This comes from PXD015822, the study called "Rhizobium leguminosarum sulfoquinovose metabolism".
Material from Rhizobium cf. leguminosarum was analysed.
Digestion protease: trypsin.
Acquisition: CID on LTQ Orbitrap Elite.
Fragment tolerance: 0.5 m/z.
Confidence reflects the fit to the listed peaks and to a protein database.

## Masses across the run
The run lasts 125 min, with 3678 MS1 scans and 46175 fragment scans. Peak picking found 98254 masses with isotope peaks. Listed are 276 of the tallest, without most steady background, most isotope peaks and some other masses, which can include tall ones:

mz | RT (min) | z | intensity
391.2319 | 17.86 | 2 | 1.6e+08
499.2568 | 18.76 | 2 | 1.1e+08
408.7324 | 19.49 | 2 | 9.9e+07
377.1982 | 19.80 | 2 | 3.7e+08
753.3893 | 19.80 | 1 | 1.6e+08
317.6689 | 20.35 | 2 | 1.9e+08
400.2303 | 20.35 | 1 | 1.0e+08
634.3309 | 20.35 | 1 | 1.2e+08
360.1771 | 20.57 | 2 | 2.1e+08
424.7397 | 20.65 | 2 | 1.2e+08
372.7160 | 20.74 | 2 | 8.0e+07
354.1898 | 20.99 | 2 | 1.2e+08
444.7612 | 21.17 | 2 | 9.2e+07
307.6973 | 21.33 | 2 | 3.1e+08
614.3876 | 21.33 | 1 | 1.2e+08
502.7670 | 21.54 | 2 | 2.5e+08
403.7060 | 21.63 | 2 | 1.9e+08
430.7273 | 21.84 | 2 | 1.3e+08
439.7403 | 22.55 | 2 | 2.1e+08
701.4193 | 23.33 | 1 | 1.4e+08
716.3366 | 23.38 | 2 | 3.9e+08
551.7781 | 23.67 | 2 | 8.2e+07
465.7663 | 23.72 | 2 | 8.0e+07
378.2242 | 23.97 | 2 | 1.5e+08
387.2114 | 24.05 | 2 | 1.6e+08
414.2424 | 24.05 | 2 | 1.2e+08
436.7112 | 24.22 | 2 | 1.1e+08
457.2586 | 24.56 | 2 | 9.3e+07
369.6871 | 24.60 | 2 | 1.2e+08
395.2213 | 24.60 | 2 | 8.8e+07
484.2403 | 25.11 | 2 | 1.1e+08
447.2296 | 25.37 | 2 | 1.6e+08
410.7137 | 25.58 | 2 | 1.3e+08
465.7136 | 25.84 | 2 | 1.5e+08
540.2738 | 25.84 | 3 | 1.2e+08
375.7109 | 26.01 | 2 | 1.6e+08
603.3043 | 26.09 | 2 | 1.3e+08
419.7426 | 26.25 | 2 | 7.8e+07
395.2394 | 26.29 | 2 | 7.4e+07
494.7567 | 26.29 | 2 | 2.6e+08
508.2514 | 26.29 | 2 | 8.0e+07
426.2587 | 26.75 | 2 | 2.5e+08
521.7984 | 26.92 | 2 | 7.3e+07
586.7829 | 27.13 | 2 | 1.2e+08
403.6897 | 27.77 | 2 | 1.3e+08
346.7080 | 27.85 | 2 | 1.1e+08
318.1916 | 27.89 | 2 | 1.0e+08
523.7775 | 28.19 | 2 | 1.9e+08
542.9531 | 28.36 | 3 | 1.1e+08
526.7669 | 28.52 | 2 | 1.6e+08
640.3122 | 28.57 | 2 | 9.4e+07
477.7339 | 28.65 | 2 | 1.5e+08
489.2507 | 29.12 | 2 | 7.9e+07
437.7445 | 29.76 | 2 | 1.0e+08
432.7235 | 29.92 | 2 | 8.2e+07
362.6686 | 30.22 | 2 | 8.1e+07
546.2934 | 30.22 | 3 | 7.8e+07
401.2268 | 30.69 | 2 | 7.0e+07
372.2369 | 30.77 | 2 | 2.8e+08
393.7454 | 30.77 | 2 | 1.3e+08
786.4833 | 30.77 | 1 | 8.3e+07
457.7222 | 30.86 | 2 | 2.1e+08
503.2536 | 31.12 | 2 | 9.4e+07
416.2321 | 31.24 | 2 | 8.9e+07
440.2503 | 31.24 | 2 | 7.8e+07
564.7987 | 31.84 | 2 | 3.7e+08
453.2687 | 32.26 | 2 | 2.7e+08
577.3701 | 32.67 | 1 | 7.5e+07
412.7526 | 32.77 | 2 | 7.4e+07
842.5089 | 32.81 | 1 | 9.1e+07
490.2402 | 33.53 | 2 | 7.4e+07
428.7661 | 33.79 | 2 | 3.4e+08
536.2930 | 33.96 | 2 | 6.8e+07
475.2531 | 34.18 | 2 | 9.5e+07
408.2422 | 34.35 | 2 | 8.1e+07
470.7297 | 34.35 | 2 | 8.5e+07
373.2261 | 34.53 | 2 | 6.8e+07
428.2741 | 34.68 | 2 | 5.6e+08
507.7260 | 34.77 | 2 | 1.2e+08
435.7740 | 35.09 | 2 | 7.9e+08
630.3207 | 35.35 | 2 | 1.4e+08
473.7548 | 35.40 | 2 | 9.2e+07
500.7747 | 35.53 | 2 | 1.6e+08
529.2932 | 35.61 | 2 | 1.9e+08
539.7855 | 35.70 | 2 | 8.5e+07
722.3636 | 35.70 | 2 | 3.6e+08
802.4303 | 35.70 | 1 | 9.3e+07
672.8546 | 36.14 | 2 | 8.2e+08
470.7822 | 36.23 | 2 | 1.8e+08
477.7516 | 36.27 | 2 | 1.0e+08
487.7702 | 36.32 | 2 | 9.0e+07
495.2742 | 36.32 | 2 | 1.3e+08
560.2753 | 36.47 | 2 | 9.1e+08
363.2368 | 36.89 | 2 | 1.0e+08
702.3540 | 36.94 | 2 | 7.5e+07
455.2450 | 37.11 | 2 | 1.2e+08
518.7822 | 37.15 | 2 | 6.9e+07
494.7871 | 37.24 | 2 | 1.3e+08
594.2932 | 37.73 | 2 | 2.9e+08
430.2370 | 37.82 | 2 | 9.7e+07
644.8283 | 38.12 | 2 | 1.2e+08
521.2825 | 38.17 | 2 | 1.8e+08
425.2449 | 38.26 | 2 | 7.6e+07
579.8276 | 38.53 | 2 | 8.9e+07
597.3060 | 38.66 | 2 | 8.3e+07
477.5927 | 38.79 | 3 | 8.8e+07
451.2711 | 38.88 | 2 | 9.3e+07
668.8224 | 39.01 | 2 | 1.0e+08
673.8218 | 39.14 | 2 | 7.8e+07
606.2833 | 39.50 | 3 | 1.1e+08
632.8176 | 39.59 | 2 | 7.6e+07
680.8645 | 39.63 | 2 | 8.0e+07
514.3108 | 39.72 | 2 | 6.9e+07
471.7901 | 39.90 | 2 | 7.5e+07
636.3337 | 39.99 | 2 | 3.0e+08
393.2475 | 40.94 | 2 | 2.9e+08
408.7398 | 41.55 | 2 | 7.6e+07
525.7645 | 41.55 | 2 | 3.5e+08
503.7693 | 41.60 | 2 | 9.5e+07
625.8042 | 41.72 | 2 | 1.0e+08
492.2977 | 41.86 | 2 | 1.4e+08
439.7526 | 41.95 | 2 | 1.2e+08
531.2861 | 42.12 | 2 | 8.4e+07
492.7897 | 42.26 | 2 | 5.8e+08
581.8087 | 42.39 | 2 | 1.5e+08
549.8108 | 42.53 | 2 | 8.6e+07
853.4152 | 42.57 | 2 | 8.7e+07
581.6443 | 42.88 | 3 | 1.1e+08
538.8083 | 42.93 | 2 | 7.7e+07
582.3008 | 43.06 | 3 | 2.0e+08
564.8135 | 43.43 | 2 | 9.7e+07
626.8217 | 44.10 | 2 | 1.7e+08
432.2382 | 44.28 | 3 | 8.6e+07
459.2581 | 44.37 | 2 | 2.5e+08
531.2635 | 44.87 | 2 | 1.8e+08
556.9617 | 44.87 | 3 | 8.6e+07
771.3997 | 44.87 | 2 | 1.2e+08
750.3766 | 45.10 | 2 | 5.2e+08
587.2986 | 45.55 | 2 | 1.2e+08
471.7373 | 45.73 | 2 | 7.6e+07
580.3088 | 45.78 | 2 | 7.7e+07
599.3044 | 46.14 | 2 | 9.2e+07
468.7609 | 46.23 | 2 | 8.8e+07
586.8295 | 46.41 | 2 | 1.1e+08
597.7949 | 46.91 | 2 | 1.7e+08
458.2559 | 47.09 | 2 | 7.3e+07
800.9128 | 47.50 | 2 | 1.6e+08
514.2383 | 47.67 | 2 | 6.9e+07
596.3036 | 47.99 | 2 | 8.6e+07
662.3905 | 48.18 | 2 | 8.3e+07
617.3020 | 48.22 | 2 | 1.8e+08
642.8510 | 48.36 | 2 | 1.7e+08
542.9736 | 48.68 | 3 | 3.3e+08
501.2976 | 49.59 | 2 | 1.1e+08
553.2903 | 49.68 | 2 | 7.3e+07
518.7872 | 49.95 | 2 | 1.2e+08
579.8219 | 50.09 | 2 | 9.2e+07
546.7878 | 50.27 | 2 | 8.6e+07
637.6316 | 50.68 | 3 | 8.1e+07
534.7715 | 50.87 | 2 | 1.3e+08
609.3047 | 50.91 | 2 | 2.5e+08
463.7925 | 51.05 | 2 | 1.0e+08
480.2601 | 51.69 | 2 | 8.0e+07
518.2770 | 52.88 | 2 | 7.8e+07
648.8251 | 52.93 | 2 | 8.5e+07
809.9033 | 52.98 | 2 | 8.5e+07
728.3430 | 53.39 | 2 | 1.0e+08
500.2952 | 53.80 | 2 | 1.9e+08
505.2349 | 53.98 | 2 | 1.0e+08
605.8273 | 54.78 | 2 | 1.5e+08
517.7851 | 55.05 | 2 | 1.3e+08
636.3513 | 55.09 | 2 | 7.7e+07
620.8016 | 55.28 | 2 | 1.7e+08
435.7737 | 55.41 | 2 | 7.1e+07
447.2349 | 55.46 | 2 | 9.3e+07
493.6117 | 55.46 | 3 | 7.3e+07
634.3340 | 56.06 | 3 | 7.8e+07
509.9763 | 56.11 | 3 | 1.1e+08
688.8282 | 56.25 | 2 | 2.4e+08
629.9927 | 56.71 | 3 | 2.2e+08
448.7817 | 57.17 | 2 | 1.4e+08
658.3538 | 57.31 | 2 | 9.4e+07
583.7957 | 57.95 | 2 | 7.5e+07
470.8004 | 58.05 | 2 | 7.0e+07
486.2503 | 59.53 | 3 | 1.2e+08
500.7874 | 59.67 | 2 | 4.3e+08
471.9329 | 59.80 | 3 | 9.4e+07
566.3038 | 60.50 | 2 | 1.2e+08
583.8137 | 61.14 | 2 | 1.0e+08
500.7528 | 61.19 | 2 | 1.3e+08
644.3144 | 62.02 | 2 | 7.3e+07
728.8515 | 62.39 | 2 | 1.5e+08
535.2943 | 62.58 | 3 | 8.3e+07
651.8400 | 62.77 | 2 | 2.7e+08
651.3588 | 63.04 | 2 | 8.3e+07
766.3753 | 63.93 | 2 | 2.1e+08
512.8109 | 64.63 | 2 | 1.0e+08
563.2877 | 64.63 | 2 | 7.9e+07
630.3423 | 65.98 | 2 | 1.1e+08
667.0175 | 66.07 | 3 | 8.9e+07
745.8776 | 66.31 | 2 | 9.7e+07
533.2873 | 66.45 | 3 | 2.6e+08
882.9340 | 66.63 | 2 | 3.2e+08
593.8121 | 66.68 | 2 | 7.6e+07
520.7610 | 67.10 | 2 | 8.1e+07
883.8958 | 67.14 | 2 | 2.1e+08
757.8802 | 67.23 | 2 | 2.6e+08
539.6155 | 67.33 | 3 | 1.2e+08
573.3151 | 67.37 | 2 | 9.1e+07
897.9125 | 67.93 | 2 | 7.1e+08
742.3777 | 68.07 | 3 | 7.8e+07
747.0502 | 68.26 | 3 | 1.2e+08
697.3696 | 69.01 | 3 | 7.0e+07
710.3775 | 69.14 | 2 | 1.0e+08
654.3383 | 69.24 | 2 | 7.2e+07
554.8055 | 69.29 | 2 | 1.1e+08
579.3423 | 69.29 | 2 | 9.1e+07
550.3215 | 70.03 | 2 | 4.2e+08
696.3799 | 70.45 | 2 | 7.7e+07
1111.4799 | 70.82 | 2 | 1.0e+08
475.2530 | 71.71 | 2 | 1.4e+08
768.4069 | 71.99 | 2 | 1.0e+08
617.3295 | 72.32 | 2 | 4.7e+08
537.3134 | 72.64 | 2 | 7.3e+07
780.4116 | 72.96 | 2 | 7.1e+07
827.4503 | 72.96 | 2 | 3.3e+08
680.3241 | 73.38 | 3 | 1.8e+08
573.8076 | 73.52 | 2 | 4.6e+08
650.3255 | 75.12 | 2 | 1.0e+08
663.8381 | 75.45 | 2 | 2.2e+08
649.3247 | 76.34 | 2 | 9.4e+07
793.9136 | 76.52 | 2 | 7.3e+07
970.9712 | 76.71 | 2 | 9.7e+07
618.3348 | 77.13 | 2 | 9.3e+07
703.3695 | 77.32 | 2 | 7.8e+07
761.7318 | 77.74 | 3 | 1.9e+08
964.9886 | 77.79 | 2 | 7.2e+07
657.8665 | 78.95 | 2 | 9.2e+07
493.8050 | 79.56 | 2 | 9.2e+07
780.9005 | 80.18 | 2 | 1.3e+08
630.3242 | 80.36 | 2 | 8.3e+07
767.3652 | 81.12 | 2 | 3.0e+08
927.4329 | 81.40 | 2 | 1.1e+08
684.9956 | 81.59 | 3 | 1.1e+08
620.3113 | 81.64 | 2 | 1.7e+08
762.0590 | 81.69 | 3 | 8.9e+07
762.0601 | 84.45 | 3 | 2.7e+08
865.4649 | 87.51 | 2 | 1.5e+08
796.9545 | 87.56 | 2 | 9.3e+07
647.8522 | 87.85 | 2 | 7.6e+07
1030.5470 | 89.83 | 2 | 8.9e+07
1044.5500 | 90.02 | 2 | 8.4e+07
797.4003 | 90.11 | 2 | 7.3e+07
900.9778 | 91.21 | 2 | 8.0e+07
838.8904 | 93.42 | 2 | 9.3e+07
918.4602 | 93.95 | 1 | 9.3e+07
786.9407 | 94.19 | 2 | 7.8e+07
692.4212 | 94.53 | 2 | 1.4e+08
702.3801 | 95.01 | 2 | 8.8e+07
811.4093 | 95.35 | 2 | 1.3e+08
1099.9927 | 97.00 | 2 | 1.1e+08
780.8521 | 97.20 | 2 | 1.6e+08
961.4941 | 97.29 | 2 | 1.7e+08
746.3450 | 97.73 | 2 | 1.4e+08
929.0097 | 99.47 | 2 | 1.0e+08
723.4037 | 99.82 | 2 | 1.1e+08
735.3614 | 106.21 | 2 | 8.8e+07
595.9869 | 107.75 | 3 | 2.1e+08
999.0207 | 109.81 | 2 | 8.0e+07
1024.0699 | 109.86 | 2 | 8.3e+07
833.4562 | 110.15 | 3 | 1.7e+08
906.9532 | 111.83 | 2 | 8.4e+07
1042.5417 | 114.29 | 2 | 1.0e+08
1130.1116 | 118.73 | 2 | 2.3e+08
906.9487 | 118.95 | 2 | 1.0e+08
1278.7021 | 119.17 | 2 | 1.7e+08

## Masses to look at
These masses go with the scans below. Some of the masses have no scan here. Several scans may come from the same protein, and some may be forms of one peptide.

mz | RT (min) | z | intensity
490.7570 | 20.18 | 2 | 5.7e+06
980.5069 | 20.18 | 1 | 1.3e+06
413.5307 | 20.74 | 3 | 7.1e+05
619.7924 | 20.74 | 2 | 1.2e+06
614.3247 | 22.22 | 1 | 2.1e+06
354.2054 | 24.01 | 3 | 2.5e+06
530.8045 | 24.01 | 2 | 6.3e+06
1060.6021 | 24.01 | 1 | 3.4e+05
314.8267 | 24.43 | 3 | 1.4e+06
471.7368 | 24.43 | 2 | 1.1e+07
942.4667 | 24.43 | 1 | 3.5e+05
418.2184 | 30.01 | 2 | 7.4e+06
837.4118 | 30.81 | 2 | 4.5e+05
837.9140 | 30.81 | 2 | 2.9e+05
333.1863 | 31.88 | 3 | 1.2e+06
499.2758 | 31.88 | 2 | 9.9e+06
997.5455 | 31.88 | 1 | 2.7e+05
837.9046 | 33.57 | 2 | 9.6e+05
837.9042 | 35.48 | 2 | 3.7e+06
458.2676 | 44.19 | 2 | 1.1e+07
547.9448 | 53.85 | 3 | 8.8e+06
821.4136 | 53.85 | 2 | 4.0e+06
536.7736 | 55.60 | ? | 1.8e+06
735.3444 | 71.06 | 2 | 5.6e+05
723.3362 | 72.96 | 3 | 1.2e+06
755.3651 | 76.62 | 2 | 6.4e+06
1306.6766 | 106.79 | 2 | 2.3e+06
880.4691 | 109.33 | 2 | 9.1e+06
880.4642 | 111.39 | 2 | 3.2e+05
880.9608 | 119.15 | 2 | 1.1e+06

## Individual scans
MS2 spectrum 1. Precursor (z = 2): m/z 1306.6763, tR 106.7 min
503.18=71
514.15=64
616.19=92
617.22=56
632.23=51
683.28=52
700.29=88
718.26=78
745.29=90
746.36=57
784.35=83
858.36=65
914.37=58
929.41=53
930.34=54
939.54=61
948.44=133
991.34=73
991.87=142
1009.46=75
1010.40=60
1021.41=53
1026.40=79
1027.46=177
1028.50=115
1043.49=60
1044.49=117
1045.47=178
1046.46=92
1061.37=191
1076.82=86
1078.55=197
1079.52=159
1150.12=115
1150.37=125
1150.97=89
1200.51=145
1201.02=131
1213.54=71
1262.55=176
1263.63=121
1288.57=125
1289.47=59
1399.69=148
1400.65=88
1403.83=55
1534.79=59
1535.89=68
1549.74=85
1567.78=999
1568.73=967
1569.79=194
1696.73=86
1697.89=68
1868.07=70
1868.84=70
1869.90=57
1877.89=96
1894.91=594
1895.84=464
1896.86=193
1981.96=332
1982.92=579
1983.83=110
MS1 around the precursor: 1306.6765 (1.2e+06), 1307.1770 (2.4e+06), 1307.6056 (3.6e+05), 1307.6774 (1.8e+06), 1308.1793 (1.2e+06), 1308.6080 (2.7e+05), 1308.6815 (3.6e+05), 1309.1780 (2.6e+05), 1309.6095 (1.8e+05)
Explained peaks:
503.18: y5
616.19: y6 +I
745.29: y7 +E
858.36: y8 +I
1021.41: y9 +Y
1078.55: y10 +G
1399.69: y13 +TGY
1567.78: y15 +PA
784.35: y15++
1696.73: y16 +E
1894.91: y18 +PT
948.44: y18++
1981.96: y19 +S
991.34: y19++
1076.82: y21++ +GI
1150.37: y22++ +F
1200.51: y23++ +T
718.26: b7
1045.47: b10 +PTE
1213.54: b12 +PA
1534.79: b15 +TGY
1868.07: b18 +GYI
1549.74: y15-H2O
1877.89: y18-NH3
1027.46: b10-H2O
700.29: b7-H2O or y13++
746.36: y7 13C
1028.50: b10-H2O 13C
1046.46: b10 13C
1079.52: y10 13C
1400.65: y13 13C
1535.89: b15 13C
1568.73: y15 13C
1697.89: y16 13C
1895.84: y18 13C
Top hit: LVTFGISPTEPATGYGYIEIGDALK
Confidence in the match: 0.99

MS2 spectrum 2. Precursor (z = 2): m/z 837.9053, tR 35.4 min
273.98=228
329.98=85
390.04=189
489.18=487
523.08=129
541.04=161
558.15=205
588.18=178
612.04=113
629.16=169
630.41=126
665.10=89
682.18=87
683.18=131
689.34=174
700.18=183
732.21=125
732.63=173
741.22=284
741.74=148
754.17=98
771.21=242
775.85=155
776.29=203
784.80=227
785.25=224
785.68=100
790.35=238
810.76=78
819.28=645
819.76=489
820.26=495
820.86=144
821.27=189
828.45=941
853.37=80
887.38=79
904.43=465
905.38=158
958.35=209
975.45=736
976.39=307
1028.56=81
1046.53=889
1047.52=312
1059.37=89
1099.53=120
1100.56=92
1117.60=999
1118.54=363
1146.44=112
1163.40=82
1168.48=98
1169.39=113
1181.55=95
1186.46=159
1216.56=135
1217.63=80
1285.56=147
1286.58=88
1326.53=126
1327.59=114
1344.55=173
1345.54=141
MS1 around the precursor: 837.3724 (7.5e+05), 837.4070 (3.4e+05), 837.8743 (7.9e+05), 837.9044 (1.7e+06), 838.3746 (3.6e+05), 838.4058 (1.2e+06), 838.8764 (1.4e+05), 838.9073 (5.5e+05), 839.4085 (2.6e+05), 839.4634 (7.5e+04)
Explained peaks:
390.04: y3 +NTR
489.18: y4 +V
588.18: y5 +V
689.34: y6 +T
790.35: y7 +T
904.43: y8 +N
975.45: y9 +A
1046.53: y10 +A
1117.60: y11 +A
1216.56: y12 +V
558.15: b6
629.16: b7 +A
700.18: b8 +A
771.21: b9 +A
1186.46: b13
1285.56: b14 +V
887.38: y8-NH3
1099.53: y11-H2O
541.04: b6-NH3
682.18: b8-H2O
683.18: b8-NH3
754.17: b9-NH3
1168.48: b13-H2O
1169.39: b13-NH3
1059.37: a12
958.35: a11 or y9-NH3
828.45: precursor-H2O++
905.38: y8 13C
976.39: y9 13C
1047.52: y10 13C
1100.56: y11-H2O 13C
1118.54: y11 13C
1217.63: y12 13C
1286.58: b14 13C
Top hit: DGN[+0.9840]GNVAAANTTVVNTR
Confidence in the match: 0.90
Next best: DGNGN[+0.9840]VAAANTTVVNTR - 0.05
Localization is not certain.

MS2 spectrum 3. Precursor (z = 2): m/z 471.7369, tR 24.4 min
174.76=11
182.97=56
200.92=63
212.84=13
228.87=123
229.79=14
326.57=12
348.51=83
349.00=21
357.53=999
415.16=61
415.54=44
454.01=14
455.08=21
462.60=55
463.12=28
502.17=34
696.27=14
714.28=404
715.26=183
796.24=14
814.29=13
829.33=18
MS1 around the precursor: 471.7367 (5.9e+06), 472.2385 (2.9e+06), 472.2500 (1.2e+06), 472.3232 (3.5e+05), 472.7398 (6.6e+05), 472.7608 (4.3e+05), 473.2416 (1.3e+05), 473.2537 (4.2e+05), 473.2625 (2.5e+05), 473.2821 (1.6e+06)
Explained peaks:
502.17: y4
714.28: y6 +PD
357.53: y6++
415.16: y7++ +D
228.87: b2 +LD
796.24: b7
696.27: y6-H2O
348.51: y6-H2O++
462.60: precursor-H2O++
715.26: y6 13C
Top hit: LDPDHFAK
Confidence in the match: 0.99

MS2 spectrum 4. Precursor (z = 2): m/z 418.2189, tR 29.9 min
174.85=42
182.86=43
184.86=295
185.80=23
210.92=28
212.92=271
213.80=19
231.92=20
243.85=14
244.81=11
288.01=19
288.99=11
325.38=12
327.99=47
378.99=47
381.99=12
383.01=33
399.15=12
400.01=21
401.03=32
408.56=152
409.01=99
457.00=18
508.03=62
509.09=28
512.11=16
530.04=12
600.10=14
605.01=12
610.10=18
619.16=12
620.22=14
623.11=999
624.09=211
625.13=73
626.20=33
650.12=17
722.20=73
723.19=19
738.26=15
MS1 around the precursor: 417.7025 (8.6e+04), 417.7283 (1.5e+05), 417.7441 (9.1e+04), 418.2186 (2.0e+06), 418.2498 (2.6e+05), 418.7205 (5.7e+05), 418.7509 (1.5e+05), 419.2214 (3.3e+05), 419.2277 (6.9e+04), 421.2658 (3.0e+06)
Explained peaks:
174.85: y1 +R
378.99: y3 +FG
508.03: y4 +E
623.11: y5 +D
722.20: y6 +V
212.92: b2 +IV
327.99: b3 +D
184.86: a2
409.01: precursor-H2O++
509.09: y4 13C
624.09: y5 13C
723.19: y6 13C
Top hit: IVDEFGR
Confidence in the match: 0.98

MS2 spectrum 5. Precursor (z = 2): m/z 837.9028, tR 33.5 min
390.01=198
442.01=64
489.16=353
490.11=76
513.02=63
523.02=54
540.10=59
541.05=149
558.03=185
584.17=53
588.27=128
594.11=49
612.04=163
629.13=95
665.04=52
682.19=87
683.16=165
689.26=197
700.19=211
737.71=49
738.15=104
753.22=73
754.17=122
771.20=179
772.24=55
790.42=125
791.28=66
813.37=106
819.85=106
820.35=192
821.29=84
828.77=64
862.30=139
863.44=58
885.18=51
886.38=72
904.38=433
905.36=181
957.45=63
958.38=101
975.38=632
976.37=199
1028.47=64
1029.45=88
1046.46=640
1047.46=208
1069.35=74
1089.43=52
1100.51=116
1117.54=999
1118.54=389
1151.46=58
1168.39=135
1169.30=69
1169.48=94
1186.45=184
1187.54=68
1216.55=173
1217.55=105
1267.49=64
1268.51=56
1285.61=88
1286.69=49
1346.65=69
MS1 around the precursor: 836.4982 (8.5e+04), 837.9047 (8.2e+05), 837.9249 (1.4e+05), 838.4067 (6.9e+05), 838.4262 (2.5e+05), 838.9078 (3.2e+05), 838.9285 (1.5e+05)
Same precursor as scan 2, but 2 min earlier. Recurring here: that scan's y5, y6, y7, y8, y9, y10, y11 and y12.
Explained peaks:
390.01: y3 +NTR
489.16: y4 +V
588.27: y5 +V
689.26: y6 +T
790.42: y7 +T
904.38: y8 +N
975.38: y9 +A
1046.46: y10 +A
1117.54: y11 +A
1216.55: y12 +V
558.03: b6
629.13: b7 +A
700.19: b8 +A
771.20: b9 +A
885.18: b10 +N
1186.45: b13 +TTV
1285.61: b14 +V
886.38: y8-H2O
957.45: y9-H2O
958.38: y9-NH3
1028.47: y10-H2O
1029.45: y10-NH3
1100.51: y11-NH3
442.01: b5-NH3
540.10: b6-H2O
541.05: b6-NH3
612.04: b7-NH3
682.19: b8-H2O
683.16: b8-NH3
753.22: b9-H2O
754.17: b9-NH3
1069.35: b12-H2O
1168.39: b13-H2O
1267.49: b14-H2O
828.77: precursor-H2O++
490.11: y4 13C
791.28: y7 13C
905.36: y8 13C
976.37: y9 13C
1047.46: y10 13C
1118.54: y11 13C
1169.30: b13-H2O 13C
1187.54: b13 13C
1217.55: y12 13C
1286.69: b14 13C
Top hit: DGN[+0.9840]GNVAAANTTVVNTR
Confidence in the match: 0.90

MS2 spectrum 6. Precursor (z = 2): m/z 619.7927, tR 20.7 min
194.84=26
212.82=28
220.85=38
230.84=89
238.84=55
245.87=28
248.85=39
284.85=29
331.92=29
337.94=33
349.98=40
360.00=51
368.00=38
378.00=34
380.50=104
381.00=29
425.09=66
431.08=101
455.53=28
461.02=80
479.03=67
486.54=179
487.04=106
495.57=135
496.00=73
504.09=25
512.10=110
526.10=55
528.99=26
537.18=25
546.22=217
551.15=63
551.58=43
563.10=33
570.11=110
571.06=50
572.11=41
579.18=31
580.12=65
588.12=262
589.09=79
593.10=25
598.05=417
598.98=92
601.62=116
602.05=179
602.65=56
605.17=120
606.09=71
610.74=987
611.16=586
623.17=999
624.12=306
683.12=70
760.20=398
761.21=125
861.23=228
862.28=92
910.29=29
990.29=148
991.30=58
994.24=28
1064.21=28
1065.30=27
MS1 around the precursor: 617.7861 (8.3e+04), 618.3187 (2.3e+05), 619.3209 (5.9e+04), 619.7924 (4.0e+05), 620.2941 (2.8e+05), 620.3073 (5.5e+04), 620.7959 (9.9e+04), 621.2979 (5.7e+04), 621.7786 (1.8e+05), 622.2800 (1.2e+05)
Explained peaks:
337.94: y2 +YR
425.09: y3 +S
526.10: y4 +T
623.17: y5 +P
760.20: y6 +H
380.50: y6++
861.23: y7 +T
431.08: y7++
990.29: y8 +E
495.57: y8++
546.22: y9++ +T
248.85: b2 +FT
378.00: b3 +E
479.03: b4 +T
1064.21: b9
605.17: y5-H2O
230.84: b2-H2O
360.00: b3-H2O
461.02: b4-H2O
598.05: b5-H2O
220.85: a2
349.98: a3
588.12: a5
610.74: precursor-H2O++
598.98: b5-H2O 13C
624.12: y5 13C
761.21: y6 13C
862.28: y7 13C
991.30: y8 13C
Top hit: FTETHPTSYR
Confidence in the match: 0.99

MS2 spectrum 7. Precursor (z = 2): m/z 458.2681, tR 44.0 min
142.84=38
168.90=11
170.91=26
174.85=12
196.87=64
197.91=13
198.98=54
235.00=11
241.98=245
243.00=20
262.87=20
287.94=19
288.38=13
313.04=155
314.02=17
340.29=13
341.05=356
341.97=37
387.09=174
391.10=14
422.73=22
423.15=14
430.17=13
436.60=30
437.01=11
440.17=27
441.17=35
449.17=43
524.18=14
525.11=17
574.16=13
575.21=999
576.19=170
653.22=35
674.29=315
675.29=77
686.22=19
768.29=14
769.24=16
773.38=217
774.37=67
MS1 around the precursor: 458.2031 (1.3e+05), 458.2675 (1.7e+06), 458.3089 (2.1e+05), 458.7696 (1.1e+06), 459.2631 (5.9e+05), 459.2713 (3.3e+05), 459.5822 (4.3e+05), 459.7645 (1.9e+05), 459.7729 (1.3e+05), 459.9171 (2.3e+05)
Explained peaks:
575.21: y5
674.29: y6 +V
773.38: y7 +V
387.09: y7++
422.73: y8++ +A
142.84: b2 +AA
241.98: b3 +V
341.05: b4 +V
313.04: a4
449.17: precursor-H2O++
576.19: y5 13C
675.29: y6 13C
774.37: y7 13C
Top hit: AAVVPSPFK
Confidence in the match: 0.99

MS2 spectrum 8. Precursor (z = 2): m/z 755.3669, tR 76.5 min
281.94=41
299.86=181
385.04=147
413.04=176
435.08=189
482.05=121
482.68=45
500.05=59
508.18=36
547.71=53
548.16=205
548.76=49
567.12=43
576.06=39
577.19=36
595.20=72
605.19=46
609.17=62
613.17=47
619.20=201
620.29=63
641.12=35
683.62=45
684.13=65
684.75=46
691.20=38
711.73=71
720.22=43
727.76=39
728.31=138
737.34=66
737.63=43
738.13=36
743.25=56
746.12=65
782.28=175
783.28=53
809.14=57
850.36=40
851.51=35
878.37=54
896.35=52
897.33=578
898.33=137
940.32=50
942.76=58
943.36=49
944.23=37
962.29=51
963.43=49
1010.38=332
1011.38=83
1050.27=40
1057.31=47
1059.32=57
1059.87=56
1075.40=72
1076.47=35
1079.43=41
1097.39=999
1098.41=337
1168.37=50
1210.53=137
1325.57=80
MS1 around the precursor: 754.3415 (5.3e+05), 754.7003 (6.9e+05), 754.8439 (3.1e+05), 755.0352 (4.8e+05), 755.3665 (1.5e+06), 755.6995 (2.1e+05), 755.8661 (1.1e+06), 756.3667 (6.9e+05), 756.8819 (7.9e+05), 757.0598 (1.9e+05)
Explained peaks:
435.08: y3 +MER
548.16: y4 +I
619.20: y5 +A
782.28: y6 +Y
897.33: y7 +D
1010.38: y8 +I
1097.39: y9 +S
1210.53: y10 +I
1325.57: y11 +D
711.73: y12++ +P
299.86: b3 +SPD
413.04: b4 +I
500.05: b5 +S
613.17: b6 +I
728.31: b7 +D
962.29: b9 +YA
1075.40: b10 +I
1079.43: y9-H2O
281.94: b3-H2O
482.05: b5-H2O
595.20: b6-H2O
1057.31: b10-H2O
385.04: a4
620.29: y5 13C
783.28: y6 13C
898.33: y7 13C
1011.38: y8 13C
1076.47: b10 13C
1098.41: y9 13C
Top hit: SPDISIDYAIMER
Confidence in the match: 0.99

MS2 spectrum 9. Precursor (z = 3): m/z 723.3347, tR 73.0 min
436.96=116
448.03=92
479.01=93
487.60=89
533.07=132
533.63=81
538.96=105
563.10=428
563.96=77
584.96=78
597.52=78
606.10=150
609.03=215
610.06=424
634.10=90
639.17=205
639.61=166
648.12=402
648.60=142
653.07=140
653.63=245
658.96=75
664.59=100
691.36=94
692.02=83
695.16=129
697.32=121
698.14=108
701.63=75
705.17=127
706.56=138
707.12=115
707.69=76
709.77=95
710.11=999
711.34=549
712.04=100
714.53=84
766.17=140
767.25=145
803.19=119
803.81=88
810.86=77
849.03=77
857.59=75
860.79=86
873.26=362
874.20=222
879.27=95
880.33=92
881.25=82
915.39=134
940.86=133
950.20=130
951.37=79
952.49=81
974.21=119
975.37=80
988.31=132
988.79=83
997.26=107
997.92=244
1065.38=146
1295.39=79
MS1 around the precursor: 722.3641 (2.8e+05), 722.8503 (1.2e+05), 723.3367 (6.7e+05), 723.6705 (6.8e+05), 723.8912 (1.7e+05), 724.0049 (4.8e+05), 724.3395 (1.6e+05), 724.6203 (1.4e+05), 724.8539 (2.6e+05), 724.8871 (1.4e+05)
Explained peaks:
448.03: y3 +C[+57.0215]IR
563.10: y4 +D
710.11: y5 +F
873.26: y6 +Y
974.21: y7 +T
487.60: y7++
610.06: y9++ +DE
701.63: y11++ +LA
653.07: b6
766.17: b7 +I
879.27: b8 +L
1065.38: b10 +AD
533.07: b10++
597.52: b11++ +E
1295.39: b12 +T
648.12: b12++
803.19: b14++ +YF
860.79: b15++ +D
940.86: b16++ +C[+57.0215]
997.26: b17++ +I
639.17: b12-H2O++
988.31: b17-H2O++
563.96: y4 13C
874.20: y6 13C
975.37: y7 13C
Top hit: LASDHEILADETYFDC[+57.0215]IR
Confidence in the match: 0.99

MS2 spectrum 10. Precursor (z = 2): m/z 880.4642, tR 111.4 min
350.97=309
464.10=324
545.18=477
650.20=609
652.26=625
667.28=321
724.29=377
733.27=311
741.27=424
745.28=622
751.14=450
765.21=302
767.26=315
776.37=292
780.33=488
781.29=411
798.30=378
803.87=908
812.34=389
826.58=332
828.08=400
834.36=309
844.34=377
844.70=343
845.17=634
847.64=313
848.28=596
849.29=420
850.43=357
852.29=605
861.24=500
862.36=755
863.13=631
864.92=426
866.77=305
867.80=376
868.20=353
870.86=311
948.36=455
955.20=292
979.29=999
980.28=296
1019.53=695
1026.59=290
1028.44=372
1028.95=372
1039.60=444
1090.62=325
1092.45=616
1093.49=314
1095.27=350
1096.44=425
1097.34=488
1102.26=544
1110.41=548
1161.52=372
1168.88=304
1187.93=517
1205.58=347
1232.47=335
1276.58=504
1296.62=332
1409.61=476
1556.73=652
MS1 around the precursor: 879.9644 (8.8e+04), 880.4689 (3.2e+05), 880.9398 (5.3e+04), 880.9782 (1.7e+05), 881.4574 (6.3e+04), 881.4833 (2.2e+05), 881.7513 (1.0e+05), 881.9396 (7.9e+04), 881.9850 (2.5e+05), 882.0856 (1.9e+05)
Explained peaks:
350.97: y3 +FGK
464.10: y4 +L
650.20: y6 +GE
834.36: y8 +LA
948.36: y9 +N
1019.53: y10 +A
1090.62: y11 +A
1161.52: y12 +A
1232.47: y13 +A
741.27: b9
812.34: b10 +A
1110.41: b13 +NLA
1296.62: b15 +GE
1409.61: b16 +L
1556.73: b17 +F
652.26: b8-H2O
1092.45: b13-H2O
1093.49: b13-H2O 13C
Top hit: NTAAAVAAAANLAGELFGK
Confidence in the match: 0.90

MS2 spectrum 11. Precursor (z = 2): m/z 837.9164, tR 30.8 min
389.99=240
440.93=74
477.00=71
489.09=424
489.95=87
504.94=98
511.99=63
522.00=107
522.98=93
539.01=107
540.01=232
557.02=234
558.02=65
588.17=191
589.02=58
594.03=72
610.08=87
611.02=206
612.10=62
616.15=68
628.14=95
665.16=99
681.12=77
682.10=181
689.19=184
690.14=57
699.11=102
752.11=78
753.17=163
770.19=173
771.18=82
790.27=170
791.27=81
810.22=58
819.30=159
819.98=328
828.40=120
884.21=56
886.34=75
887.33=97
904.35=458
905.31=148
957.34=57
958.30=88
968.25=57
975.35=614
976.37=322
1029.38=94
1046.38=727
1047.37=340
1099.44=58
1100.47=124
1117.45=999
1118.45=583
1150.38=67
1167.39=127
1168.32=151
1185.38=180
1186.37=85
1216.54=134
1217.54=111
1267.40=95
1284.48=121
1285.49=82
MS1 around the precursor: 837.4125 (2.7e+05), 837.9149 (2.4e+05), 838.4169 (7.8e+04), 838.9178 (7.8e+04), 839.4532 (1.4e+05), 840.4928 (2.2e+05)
Explained peaks:
389.99: y3 +NTR
489.09: y4 +V
588.17: y5 +V
689.19: y6 +T
790.27: y7 +T
904.35: y8 +N
975.35: y9 +A
1046.38: y10 +A
1117.45: y11 +A
1216.54: y12 +V
557.02: b6
628.14: b7 +A
699.11: b8 +A
770.19: b9 +A
884.21: b10 +N
1185.38: b13 +TTV
1284.48: b14 +V
886.34: y8-H2O
887.33: y8-NH3
958.30: y9-NH3
1029.38: y10-NH3
1099.44: y11-H2O
440.93: b5-NH3
539.01: b6-H2O
540.01: b6-NH3
610.08: b7-H2O
611.02: b7-NH3
681.12: b8-H2O
682.10: b8-NH3
752.11: b9-H2O
753.17: b9-NH3
968.25: b11-NH3
1167.39: b13-H2O
1168.32: b13-NH3
1267.40: b14-NH3
828.40: precursor-H2O++
489.95: y4 13C
558.02: b6 13C
589.02: y5 13C
612.10: b7-NH3 13C
690.14: y6 13C
771.18: b9 13C
791.27: y7 13C
905.31: y8 13C
976.37: y9 13C
1047.37: y10 13C
1118.45: y11 13C
1186.37: b13 13C
1217.54: y12 13C
1285.49: b14 13C
Top hit: DGNGNVAAANTTVVNTR selected as M+1
Confidence in the match: 0.99

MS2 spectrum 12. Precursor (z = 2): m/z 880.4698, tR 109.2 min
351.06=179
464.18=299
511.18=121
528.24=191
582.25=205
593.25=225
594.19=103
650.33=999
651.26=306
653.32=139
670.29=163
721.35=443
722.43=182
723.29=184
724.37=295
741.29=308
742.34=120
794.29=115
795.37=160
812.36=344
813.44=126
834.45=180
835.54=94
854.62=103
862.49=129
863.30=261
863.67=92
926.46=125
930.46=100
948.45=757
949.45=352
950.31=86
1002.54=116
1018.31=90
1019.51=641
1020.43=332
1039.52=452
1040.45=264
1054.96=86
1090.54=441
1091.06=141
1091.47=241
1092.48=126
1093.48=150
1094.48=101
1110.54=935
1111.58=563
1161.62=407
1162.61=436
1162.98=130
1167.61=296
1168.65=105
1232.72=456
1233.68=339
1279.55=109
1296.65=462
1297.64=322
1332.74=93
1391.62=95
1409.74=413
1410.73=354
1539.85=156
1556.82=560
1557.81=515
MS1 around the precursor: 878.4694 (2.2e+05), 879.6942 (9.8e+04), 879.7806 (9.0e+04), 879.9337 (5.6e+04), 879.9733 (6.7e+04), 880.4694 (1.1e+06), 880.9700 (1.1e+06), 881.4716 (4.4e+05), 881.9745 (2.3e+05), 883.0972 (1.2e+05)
Same precursor as scan 10, but 2 min earlier. Recurring here: that scan's y4, y6, y8, y9, y10, y11, y12 and y13.
Explained peaks:
351.06: y3 +FGK
464.18: y4 +L
593.25: y5 +E
650.33: y6 +G
721.35: y7 +A
834.45: y8 +L
948.45: y9 +N
1019.51: y10 +A
1090.54: y11 +A
1161.62: y12 +A
1232.72: y13 +A
528.24: b6
670.29: b8 +AA
741.29: b9 +A
812.36: b10 +A
926.46: b11 +N
1039.52: b12 +L
1110.54: b13 +A
1167.61: b14 +G
1296.65: b15 +E
1409.74: b16 +L
1556.82: b17 +F
930.46: y9-H2O
1002.54: y10-NH3
511.18: b6-NH3
582.25: b7-NH3
653.32: b8-NH3
723.29: b9-H2O
724.37: b9-NH3
794.29: b10-H2O
795.37: b10-NH3
1093.48: b13-NH3
1279.55: b15-NH3
1391.62: b16-H2O
1539.85: b17-NH3
594.19: y5 13C
651.26: y6 13C
722.43: y7 13C
742.34: b9 13C
813.44: b10 13C
835.54: y8 13C
949.45: y9 13C
1020.43: y10 13C
1040.45: b12 13C
1094.48: b13-NH3 13C
1111.58: b13 13C
1168.65: b14 13C
1233.68: y13 13C
1297.64: b15 13C
1410.73: b16 13C
1557.81: b17 13C
Top hit: NTAAAVAAAANLAGELFGK
Confidence in the match: 0.99

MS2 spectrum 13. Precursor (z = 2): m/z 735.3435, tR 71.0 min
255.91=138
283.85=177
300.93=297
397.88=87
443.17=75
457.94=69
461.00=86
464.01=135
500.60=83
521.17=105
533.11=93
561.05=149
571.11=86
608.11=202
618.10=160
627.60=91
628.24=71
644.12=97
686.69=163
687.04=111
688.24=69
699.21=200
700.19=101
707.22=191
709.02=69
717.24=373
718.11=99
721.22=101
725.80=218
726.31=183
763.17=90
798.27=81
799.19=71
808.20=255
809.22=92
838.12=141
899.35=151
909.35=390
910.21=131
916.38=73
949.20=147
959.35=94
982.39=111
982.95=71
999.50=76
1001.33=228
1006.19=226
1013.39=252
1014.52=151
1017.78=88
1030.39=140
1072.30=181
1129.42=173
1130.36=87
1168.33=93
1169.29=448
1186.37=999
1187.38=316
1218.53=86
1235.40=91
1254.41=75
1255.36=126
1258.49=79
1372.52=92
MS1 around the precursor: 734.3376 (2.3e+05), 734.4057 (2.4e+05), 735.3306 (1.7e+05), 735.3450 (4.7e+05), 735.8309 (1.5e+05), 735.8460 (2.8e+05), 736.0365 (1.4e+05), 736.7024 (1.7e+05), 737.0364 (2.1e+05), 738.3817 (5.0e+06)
Explained peaks:
461.00: y4
608.11: y5 +F
721.22: y6 +I
808.20: y7 +S
909.35: y8 +T
1072.30: y9 +Y
1129.42: y10 +G
1186.37: y11 +G
1372.52: y12 +W
686.69: y12++
283.85: b2 +PW
397.88: b4 +GG
561.05: b5 +Y
443.17: y4-H2O
1168.33: y11-H2O
1169.29: y11-NH3
644.12: b6-H2O
255.91: a2
533.11: a5
726.31: precursor-H2O++
809.22: y7 13C
910.21: y8 13C
1130.36: y10 13C
1187.38: y11 13C
Top hit: PWGGYTSIFNGDR
Confidence in the match: 0.99

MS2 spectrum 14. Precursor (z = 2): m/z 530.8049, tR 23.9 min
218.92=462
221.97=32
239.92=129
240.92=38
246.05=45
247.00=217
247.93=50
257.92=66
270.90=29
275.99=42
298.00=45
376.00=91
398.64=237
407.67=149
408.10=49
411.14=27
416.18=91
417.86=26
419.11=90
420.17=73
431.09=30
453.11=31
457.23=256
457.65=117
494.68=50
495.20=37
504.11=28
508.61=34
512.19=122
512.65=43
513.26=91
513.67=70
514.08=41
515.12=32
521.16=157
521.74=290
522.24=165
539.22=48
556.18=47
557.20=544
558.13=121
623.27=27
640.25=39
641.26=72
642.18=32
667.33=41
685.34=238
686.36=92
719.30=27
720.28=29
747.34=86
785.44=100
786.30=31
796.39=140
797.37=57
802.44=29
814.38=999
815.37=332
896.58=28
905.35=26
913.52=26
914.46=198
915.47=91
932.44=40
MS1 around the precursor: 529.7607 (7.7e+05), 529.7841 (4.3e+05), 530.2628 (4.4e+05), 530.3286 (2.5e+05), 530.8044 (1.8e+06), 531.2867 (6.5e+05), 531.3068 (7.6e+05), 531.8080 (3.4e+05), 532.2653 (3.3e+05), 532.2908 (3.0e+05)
Explained peaks:
275.99: y2 +EK
557.20: y5 +PAL
685.34: y6 +K
814.38: y7 +E
407.67: y7++
913.52: y8 +V
457.23: y8++
247.00: b2 +FV
376.00: b3 +E
504.11: b4 +K
785.44: b7 +PAL
914.46: b8 +E
539.22: y5-H2O
667.33: y6-H2O
796.39: y7-H2O
218.92: a2
521.74: precursor-H2O++
558.13: y5 13C
686.36: y6 13C
786.30: b7 13C
815.37: y7 13C
915.47: b8 13C
Top hit: FVEKPALEK
Confidence in the match: 0.99

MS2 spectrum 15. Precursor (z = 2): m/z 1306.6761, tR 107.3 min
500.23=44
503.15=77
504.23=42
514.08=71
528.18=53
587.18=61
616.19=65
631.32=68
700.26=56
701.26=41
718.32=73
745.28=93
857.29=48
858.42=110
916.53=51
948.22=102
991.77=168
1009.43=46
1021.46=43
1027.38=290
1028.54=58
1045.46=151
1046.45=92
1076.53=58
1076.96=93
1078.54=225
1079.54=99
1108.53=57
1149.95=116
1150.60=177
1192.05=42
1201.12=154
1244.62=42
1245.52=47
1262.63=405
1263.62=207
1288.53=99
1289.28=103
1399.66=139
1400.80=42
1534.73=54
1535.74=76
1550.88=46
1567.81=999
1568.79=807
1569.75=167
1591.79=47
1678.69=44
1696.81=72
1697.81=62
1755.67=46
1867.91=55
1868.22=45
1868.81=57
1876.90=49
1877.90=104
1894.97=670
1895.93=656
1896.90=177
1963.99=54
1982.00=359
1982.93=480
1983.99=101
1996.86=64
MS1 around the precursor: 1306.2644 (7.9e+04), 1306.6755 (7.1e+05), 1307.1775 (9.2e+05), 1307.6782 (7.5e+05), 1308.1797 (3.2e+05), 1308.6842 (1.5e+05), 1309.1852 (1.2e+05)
The same precursor as scan 1. Recurring here: that scan's y15, y16, y18, y18++, y19, y19++, y21++ and y22++.
Explained peaks:
503.15: y5
616.19: y6 +I
745.28: y7 +E
858.42: y8 +I
1021.46: y9 +Y
1078.54: y10 +G
1399.66: y13 +TGY
1567.81: y15 +PA
1696.81: y16 +E
1894.97: y18 +PT
948.22: y18++
1982.00: y19 +S
991.77: y19++
1076.96: y21++ +GI
1149.95: y22++ +F
631.32: b6
718.32: b7 +S
916.53: b9 +PT
1045.46: b10 +E
1534.73: b15
1591.79: b16 +G
1867.91: b18 +YI
1996.86: b19 +E
1550.88: y15-NH3
1876.90: y18-H2O
1877.90: y18-NH3
1963.99: y19-H2O
500.23: b5-H2O
1027.38: b10-H2O
1046.45: b10 13C
1079.54: y10 13C
1400.80: y13 13C
1568.79: y15 13C
1697.81: y16 13C
1895.93: y18 13C
1982.93: y19 13C
Top hit: LVTFGISPTEPATGYGYIEIGDALK
Confidence in the match: 0.99

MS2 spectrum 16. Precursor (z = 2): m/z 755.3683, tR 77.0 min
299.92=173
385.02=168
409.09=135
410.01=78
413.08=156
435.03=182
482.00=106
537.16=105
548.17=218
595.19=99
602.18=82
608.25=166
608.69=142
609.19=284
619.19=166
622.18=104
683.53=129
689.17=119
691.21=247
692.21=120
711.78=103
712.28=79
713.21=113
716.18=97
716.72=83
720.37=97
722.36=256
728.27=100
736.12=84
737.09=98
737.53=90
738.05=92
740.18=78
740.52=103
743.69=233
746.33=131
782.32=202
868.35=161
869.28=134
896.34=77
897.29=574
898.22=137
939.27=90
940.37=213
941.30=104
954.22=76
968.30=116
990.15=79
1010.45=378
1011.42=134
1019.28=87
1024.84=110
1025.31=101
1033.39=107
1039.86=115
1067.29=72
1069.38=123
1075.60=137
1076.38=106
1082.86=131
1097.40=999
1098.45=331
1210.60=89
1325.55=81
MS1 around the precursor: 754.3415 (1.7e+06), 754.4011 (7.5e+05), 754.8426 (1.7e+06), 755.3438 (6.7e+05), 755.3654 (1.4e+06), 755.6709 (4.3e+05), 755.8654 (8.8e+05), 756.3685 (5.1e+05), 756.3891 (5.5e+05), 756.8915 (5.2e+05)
The same precursor as scan 8. Recurring here: scan 8's y5, y6, y7, y8, y9, y10, y11 and y12++.
Explained peaks:
435.03: y3 +MER
548.17: y4 +I
619.19: y5 +A
782.32: y6 +Y
897.29: y7 +D
1010.45: y8 +I
1097.40: y9 +S
1210.60: y10 +I
1325.55: y11 +D
711.78: y12++ +P
299.92: b3 +SPD
413.08: b4 +I
728.27: b7 +SID
602.18: y5-NH3
595.19: b6-H2O
385.02: a4
746.33: precursor-H2O++
898.22: y7 13C
1011.42: y8 13C
1098.45: y9 13C
Top hit: SPDISIDYAIMER
Confidence in the match: 0.99

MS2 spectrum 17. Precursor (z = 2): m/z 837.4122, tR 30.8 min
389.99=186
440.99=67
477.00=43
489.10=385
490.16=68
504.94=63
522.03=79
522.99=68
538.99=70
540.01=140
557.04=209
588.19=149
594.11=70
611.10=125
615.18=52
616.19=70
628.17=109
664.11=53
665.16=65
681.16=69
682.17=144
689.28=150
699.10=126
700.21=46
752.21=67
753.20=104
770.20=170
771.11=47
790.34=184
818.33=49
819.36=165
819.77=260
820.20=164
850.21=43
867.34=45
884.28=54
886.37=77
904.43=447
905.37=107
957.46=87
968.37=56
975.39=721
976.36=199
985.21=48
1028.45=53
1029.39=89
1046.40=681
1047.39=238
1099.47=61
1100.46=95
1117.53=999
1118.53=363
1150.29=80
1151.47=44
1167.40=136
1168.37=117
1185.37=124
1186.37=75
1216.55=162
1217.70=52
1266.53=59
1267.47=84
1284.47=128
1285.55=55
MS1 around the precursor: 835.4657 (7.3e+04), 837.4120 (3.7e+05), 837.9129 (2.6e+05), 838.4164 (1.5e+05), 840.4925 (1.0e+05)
Against scan 5, this peptide measures about 0.98 Da lighter. Recurring here: scan 5's y5, y6, y7, y8, y9, y10, y11 and y12.
Explained peaks:
389.99: y3 +NTR
489.10: y4 +V
588.19: y5 +V
689.28: y6 +T
790.34: y7 +T
904.43: y8 +N
975.39: y9 +A
1046.40: y10 +A
1117.53: y11 +A
1216.55: y12 +V
557.04: b6
628.17: b7 +A
699.10: b8 +A
770.20: b9 +A
884.28: b10 +N
985.21: b11 +T
1185.37: b13 +TV
1284.47: b14 +V
886.37: y8-H2O
1028.45: y10-H2O
1029.39: y10-NH3
1099.47: y11-H2O
1100.46: y11-NH3
440.99: b5-NH3
538.99: b6-H2O
540.01: b6-NH3
611.10: b7-NH3
681.16: b8-H2O
682.17: b8-NH3
752.21: b9-H2O
753.20: b9-NH3
867.34: b10-NH3
968.37: b11-NH3
1167.40: b13-H2O
1266.53: b14-H2O
1267.47: b14-NH3
490.16: y4 13C
700.21: b8 13C
771.11: b9 13C
905.37: y8 13C
976.36: y9 13C
1047.39: y10 13C
1118.53: y11 13C
1186.37: b13 13C
1217.70: y12 13C
1285.55: b14 13C
Top hit: DGNGNVAAANTTVVNTR
Confidence in the match: 0.99

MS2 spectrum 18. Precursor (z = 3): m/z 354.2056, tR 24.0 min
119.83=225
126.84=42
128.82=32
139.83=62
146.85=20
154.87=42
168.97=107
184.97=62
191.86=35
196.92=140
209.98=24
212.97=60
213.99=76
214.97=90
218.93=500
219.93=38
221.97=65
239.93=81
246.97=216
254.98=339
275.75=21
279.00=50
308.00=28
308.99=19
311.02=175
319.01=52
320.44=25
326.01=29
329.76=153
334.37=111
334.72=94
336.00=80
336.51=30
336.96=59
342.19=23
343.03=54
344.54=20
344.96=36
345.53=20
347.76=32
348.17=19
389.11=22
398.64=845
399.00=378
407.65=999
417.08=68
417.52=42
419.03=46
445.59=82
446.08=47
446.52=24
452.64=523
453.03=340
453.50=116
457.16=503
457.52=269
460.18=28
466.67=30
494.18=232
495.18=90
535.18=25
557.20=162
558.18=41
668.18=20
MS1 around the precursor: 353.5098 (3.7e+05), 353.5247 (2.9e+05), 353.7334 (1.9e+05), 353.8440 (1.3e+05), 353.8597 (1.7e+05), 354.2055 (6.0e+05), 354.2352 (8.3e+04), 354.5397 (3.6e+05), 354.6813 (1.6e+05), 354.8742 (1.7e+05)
The same neutral mass as scan 14, at another charge and at about the same time. The peaks in common include scan 14's b2, y5, y7++ and y8++.
Explained peaks:
389.11: y3 +LEK
460.18: y4 +A
557.20: y5 +P
407.65: y7++ +EK
457.16: y8++ +V
246.97: b2 +FV
334.37: y6-H2O++
348.17: a3
558.18: y5 13C
Top hit: FVEKPALEK
Confidence in the match: 0.99

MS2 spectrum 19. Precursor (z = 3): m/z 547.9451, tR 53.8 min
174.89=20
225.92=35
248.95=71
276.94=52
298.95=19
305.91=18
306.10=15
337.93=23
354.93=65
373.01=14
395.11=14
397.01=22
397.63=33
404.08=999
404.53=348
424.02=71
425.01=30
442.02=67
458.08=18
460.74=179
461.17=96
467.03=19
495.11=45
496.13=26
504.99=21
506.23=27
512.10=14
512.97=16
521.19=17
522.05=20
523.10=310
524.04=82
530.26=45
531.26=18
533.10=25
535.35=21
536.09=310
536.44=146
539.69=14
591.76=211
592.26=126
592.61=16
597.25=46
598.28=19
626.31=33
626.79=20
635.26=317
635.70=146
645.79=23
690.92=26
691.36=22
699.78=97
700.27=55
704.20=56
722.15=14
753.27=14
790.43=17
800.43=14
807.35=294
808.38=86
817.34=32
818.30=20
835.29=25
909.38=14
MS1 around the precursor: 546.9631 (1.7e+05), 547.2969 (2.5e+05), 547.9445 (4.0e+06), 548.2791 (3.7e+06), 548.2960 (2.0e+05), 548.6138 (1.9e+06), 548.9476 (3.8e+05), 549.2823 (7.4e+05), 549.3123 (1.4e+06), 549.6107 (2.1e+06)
Explained peaks:
597.25: y5
807.35: y7 +PL
404.08: y7++
460.74: y8++ +I
591.76: y10++ +VY
635.26: y11++ +S
699.78: y12++ +E
835.29: b7
523.10: b9++ +PL
704.20: b6-H2O
817.34: b7-H2O
598.28: y5 13C
808.38: y7 13C
818.30: b7-H2O 13C
Top hit: ENESVYIPLGEVHR
Confidence in the match: 0.99

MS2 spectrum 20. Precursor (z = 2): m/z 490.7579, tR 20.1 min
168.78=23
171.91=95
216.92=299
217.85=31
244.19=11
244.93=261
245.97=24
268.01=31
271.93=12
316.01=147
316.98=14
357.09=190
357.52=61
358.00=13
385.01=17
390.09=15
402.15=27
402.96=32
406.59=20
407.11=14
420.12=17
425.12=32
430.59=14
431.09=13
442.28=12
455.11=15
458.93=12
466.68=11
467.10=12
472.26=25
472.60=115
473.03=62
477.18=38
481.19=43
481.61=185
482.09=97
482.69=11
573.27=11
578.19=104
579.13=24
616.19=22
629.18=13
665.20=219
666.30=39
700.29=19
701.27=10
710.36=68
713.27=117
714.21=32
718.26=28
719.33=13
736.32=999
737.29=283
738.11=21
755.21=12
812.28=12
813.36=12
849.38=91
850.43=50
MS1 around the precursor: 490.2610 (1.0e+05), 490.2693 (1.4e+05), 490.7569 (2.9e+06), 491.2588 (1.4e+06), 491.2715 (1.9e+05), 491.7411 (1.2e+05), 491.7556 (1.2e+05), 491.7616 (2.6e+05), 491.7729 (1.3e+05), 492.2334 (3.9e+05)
Explained peaks:
477.18: y5
578.19: y6 +T
665.20: y7 +S
736.32: y8 +A
849.38: y9 +L
425.12: y9++
244.93: b2 +ML
316.01: b3 +A
402.96: b4 +S
718.26: y8-H2O
216.92: a2
481.61: precursor-H2O++
579.13: y6 13C
666.30: y7 13C
719.33: y8-H2O 13C
737.29: y8 13C
850.43: y9 13C
Top hit: MLASTSATAK
Confidence in the match: 0.99

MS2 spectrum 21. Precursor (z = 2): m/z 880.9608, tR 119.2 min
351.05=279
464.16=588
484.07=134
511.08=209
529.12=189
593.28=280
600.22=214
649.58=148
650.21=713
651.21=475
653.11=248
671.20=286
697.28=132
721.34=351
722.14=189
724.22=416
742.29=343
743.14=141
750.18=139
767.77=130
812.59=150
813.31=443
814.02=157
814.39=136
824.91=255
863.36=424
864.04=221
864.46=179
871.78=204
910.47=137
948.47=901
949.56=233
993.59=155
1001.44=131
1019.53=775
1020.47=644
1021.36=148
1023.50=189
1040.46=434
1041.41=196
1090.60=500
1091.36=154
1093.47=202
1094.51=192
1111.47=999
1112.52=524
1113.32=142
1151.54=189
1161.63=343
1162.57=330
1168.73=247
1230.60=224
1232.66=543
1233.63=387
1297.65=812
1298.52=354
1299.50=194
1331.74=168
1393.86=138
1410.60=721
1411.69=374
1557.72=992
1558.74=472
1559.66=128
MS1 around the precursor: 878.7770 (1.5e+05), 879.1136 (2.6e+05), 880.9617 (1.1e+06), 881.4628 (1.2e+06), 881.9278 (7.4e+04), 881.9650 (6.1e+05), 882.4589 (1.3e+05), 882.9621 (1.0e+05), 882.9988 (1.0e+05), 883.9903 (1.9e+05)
Relative to scan 12, this peptide measures about 0.98 Da heavier. Shared peaks include scan 12's y5, y6, y7, y9, y10, y11, y12 and y13.
Explained peaks:
351.05: y3 +FGK
464.16: y4 +L
593.28: y5 +E
650.21: y6 +G
721.34: y7 +A
948.47: y9 +NL
1019.53: y10 +A
1090.60: y11 +A
1161.63: y12 +A
1232.66: y13 +A
1331.74: y14 +V
529.12: b6
600.22: b7 +A
671.20: b8 +A
742.29: b9 +A
813.31: b10 +A
1040.46: b12 +NL
1111.47: b13 +A
1297.65: b15 +GE
1410.60: b16 +L
1557.72: b17 +F
1001.44: y10-H2O
1023.50: b12-NH3
1093.47: b13-H2O
1151.54: b14-NH3
871.78: precursor-H2O++
722.14: y7 13C
743.14: b9 13C
949.56: y9 13C
1041.41: b12 13C
1112.52: b13 13C
1233.63: y13 13C
1298.52: b15 13C
1411.69: b16 13C
1558.74: b17 13C
Top hit: N[+0.9840]TAAAVAAAANLAGELFGK
Confidence in the match: 0.98

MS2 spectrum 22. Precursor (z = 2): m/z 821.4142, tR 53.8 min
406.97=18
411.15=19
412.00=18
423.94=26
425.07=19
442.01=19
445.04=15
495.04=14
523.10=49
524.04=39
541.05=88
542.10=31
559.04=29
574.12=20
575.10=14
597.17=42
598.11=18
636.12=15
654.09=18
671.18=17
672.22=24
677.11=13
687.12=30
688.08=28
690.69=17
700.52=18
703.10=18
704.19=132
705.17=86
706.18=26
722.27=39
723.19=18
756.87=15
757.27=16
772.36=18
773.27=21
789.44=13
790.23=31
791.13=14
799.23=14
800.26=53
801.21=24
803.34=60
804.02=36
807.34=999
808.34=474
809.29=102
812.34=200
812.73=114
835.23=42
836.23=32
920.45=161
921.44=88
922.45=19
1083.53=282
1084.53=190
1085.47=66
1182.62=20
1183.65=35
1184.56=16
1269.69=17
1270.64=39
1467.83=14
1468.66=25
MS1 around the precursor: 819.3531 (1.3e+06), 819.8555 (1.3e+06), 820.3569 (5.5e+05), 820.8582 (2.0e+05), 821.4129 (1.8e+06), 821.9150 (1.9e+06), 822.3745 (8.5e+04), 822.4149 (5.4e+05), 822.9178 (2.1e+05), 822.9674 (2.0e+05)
Same neutral mass as scan 19, at another charge and at about the same time. The peaks in common include that scan's b7, y5 and y7.
Explained peaks:
411.15: y3 +VHR
597.17: y5 +GE
807.34: y7 +PL
920.45: y8 +I
1083.53: y9 +Y
559.04: b5
722.27: b6 +Y
835.23: b7 +I
523.10: y4-NH3
541.05: b5-H2O
704.19: b6-H2O
812.34: precursor-H2O++
598.11: y5 13C
723.19: b6 13C
808.34: y7 13C
921.44: y8 13C
1084.53: y9 13C
Top hit: ENESVYIPLGEVHR
Confidence in the match: 0.99

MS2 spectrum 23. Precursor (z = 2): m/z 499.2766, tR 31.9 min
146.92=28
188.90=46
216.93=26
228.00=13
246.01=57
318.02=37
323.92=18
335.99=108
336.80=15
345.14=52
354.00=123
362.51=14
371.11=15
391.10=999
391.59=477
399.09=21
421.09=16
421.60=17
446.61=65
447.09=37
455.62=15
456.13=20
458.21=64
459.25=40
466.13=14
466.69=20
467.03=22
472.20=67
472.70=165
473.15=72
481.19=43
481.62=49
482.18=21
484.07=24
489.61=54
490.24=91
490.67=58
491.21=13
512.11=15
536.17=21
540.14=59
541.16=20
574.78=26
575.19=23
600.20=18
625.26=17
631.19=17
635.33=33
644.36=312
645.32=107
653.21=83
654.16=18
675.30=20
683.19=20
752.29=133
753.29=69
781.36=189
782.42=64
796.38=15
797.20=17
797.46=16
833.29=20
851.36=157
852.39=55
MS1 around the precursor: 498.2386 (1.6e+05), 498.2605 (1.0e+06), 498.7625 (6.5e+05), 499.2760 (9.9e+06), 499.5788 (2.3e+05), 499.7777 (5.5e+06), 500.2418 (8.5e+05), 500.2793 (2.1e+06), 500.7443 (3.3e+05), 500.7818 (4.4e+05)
Explained peaks:
146.92: y1 +K
246.01: y2 +V
345.14: y3 +V
458.21: y4 +I
644.36: y5 +W
781.36: y6 +H
391.10: y6++
216.93: b2 +SE
354.00: b3 +H
540.14: b4 +W
653.21: b5 +I
752.29: b6 +V
851.36: b7 +V
335.99: b3-H2O
635.33: b5-H2O
188.90: a2
490.24: precursor-H2O++
541.16: b4 13C
645.32: y5 13C
654.16: b5 13C
753.29: b6 13C
782.42: y6 13C
852.39: b7 13C
Top hit: SEHWIVVK
Confidence in the match: 0.99

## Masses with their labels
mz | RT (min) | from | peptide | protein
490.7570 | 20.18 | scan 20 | MLASTSATAK | mannose-1-phosphate guanylyltransferase (A0A7Y2R9R7)
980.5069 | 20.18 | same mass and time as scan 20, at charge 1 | MLASTSATAK | mannose-1-phosphate guanylyltransferase (A0A7Y2R9R7)
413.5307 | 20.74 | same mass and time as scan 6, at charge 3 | FTETHPTSYR | mannose-1-phosphate guanylyltransferase (A0A7Y2R9R7)
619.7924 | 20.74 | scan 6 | FTETHPTSYR | mannose-1-phosphate guanylyltransferase (A0A7Y2R9R7)
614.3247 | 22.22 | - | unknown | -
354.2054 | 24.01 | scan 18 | FVEKPALEK | mannose-1-phosphate guanylyltransferase (A0A7Y2R9R7)
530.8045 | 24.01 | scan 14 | FVEKPALEK | mannose-1-phosphate guanylyltransferase (A0A7Y2R9R7)
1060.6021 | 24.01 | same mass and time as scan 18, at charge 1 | FVEKPALEK | mannose-1-phosphate guanylyltransferase (A0A7Y2R9R7)
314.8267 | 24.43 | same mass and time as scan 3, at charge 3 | LDPDHFAK | mannose-1-phosphate guanylyltransferase (A0A7Y2R9R7)
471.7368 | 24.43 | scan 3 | LDPDHFAK | mannose-1-phosphate guanylyltransferase (A0A7Y2R9R7)
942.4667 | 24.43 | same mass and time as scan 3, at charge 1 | LDPDHFAK | mannose-1-phosphate guanylyltransferase (A0A7Y2R9R7)
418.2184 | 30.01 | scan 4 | IVDEFGR | mannose-1-phosphate guanylyltransferase (A0A7Y2R9R7)
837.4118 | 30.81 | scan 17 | DGNGNVAAANTTVVNTR | mannose-1-phosphate guanylyltransferase (A0A7Y2R9R7)
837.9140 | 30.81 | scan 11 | DGNGNVAAANTTVVNTR selected as M+1 | mannose-1-phosphate guanylyltransferase (A0A7Y2R9R7)
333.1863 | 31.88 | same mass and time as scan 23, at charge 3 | SEHWIVVK | mannose-1-phosphate guanylyltransferase (A0A7Y2R9R7)
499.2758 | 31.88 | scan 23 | SEHWIVVK | mannose-1-phosphate guanylyltransferase (A0A7Y2R9R7)
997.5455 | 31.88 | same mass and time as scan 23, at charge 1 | SEHWIVVK | mannose-1-phosphate guanylyltransferase (A0A7Y2R9R7)
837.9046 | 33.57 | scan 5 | DGN[+0.9840]GNVAAANTTVVNTR | mannose-1-phosphate guanylyltransferase (A0A7Y2R9R7)
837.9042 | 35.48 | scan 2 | DGN[+0.9840]GNVAAANTTVVNTR (site uncertain) | mannose-1-phosphate guanylyltransferase (A0A7Y2R9R7)
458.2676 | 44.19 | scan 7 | AAVVPSPFK | mannose-1-phosphate guanylyltransferase (A0A7Y2R9R7)
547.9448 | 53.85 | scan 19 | ENESVYIPLGEVHR | mannose-1-phosphate guanylyltransferase (A0A7Y2R9R7)
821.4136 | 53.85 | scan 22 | ENESVYIPLGEVHR | mannose-1-phosphate guanylyltransferase (A0A7Y2R9R7)
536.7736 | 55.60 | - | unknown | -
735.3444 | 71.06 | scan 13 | PWGGYTSIFNGDR | mannose-1-phosphate guanylyltransferase (A0A7Y2R9R7)
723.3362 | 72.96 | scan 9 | LASDHEILADETYFDC[+57.0215]IR | mannose-1-phosphate guanylyltransferase (A0A7Y2R9R7)
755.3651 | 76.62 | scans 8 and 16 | SPDISIDYAIMER | mannose-1-phosphate guanylyltransferase (A0A7Y2R9R7)
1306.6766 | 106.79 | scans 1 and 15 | LVTFGISPTEPATGYGYIEIGDALK | mannose-1-phosphate guanylyltransferase (A0A7Y2R9R7)
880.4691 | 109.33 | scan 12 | NTAAAVAAAANLAGELFGK | mannose-1-phosphate guanylyltransferase (A0A7Y2R9R7)
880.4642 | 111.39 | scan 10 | NTAAAVAAAANLAGELFGK | mannose-1-phosphate guanylyltransferase (A0A7Y2R9R7)
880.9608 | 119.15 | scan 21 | N[+0.9840]TAAAVAAAANLAGELFGK | mannose-1-phosphate guanylyltransferase (A0A7Y2R9R7)

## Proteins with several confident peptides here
- Scans 1, 2, 3, 4, 5, 6, 7, 8, 9, 10, 11, 12, 13, 14, 15, 16, 17, 18, 19, 20, 21, 22 and 23: 14 peptides of mannose-1-phosphate guanylyltransferase (HLI17_26455, A0A7Y2R9R7, Rhizobium laguerreae). These scans cover residues 578-596, 603-620, 631-655, 664-672, 727-747, 751-759, 776-792, 837-869, 892-899, 915-928 and 956-962 of its 963 residues.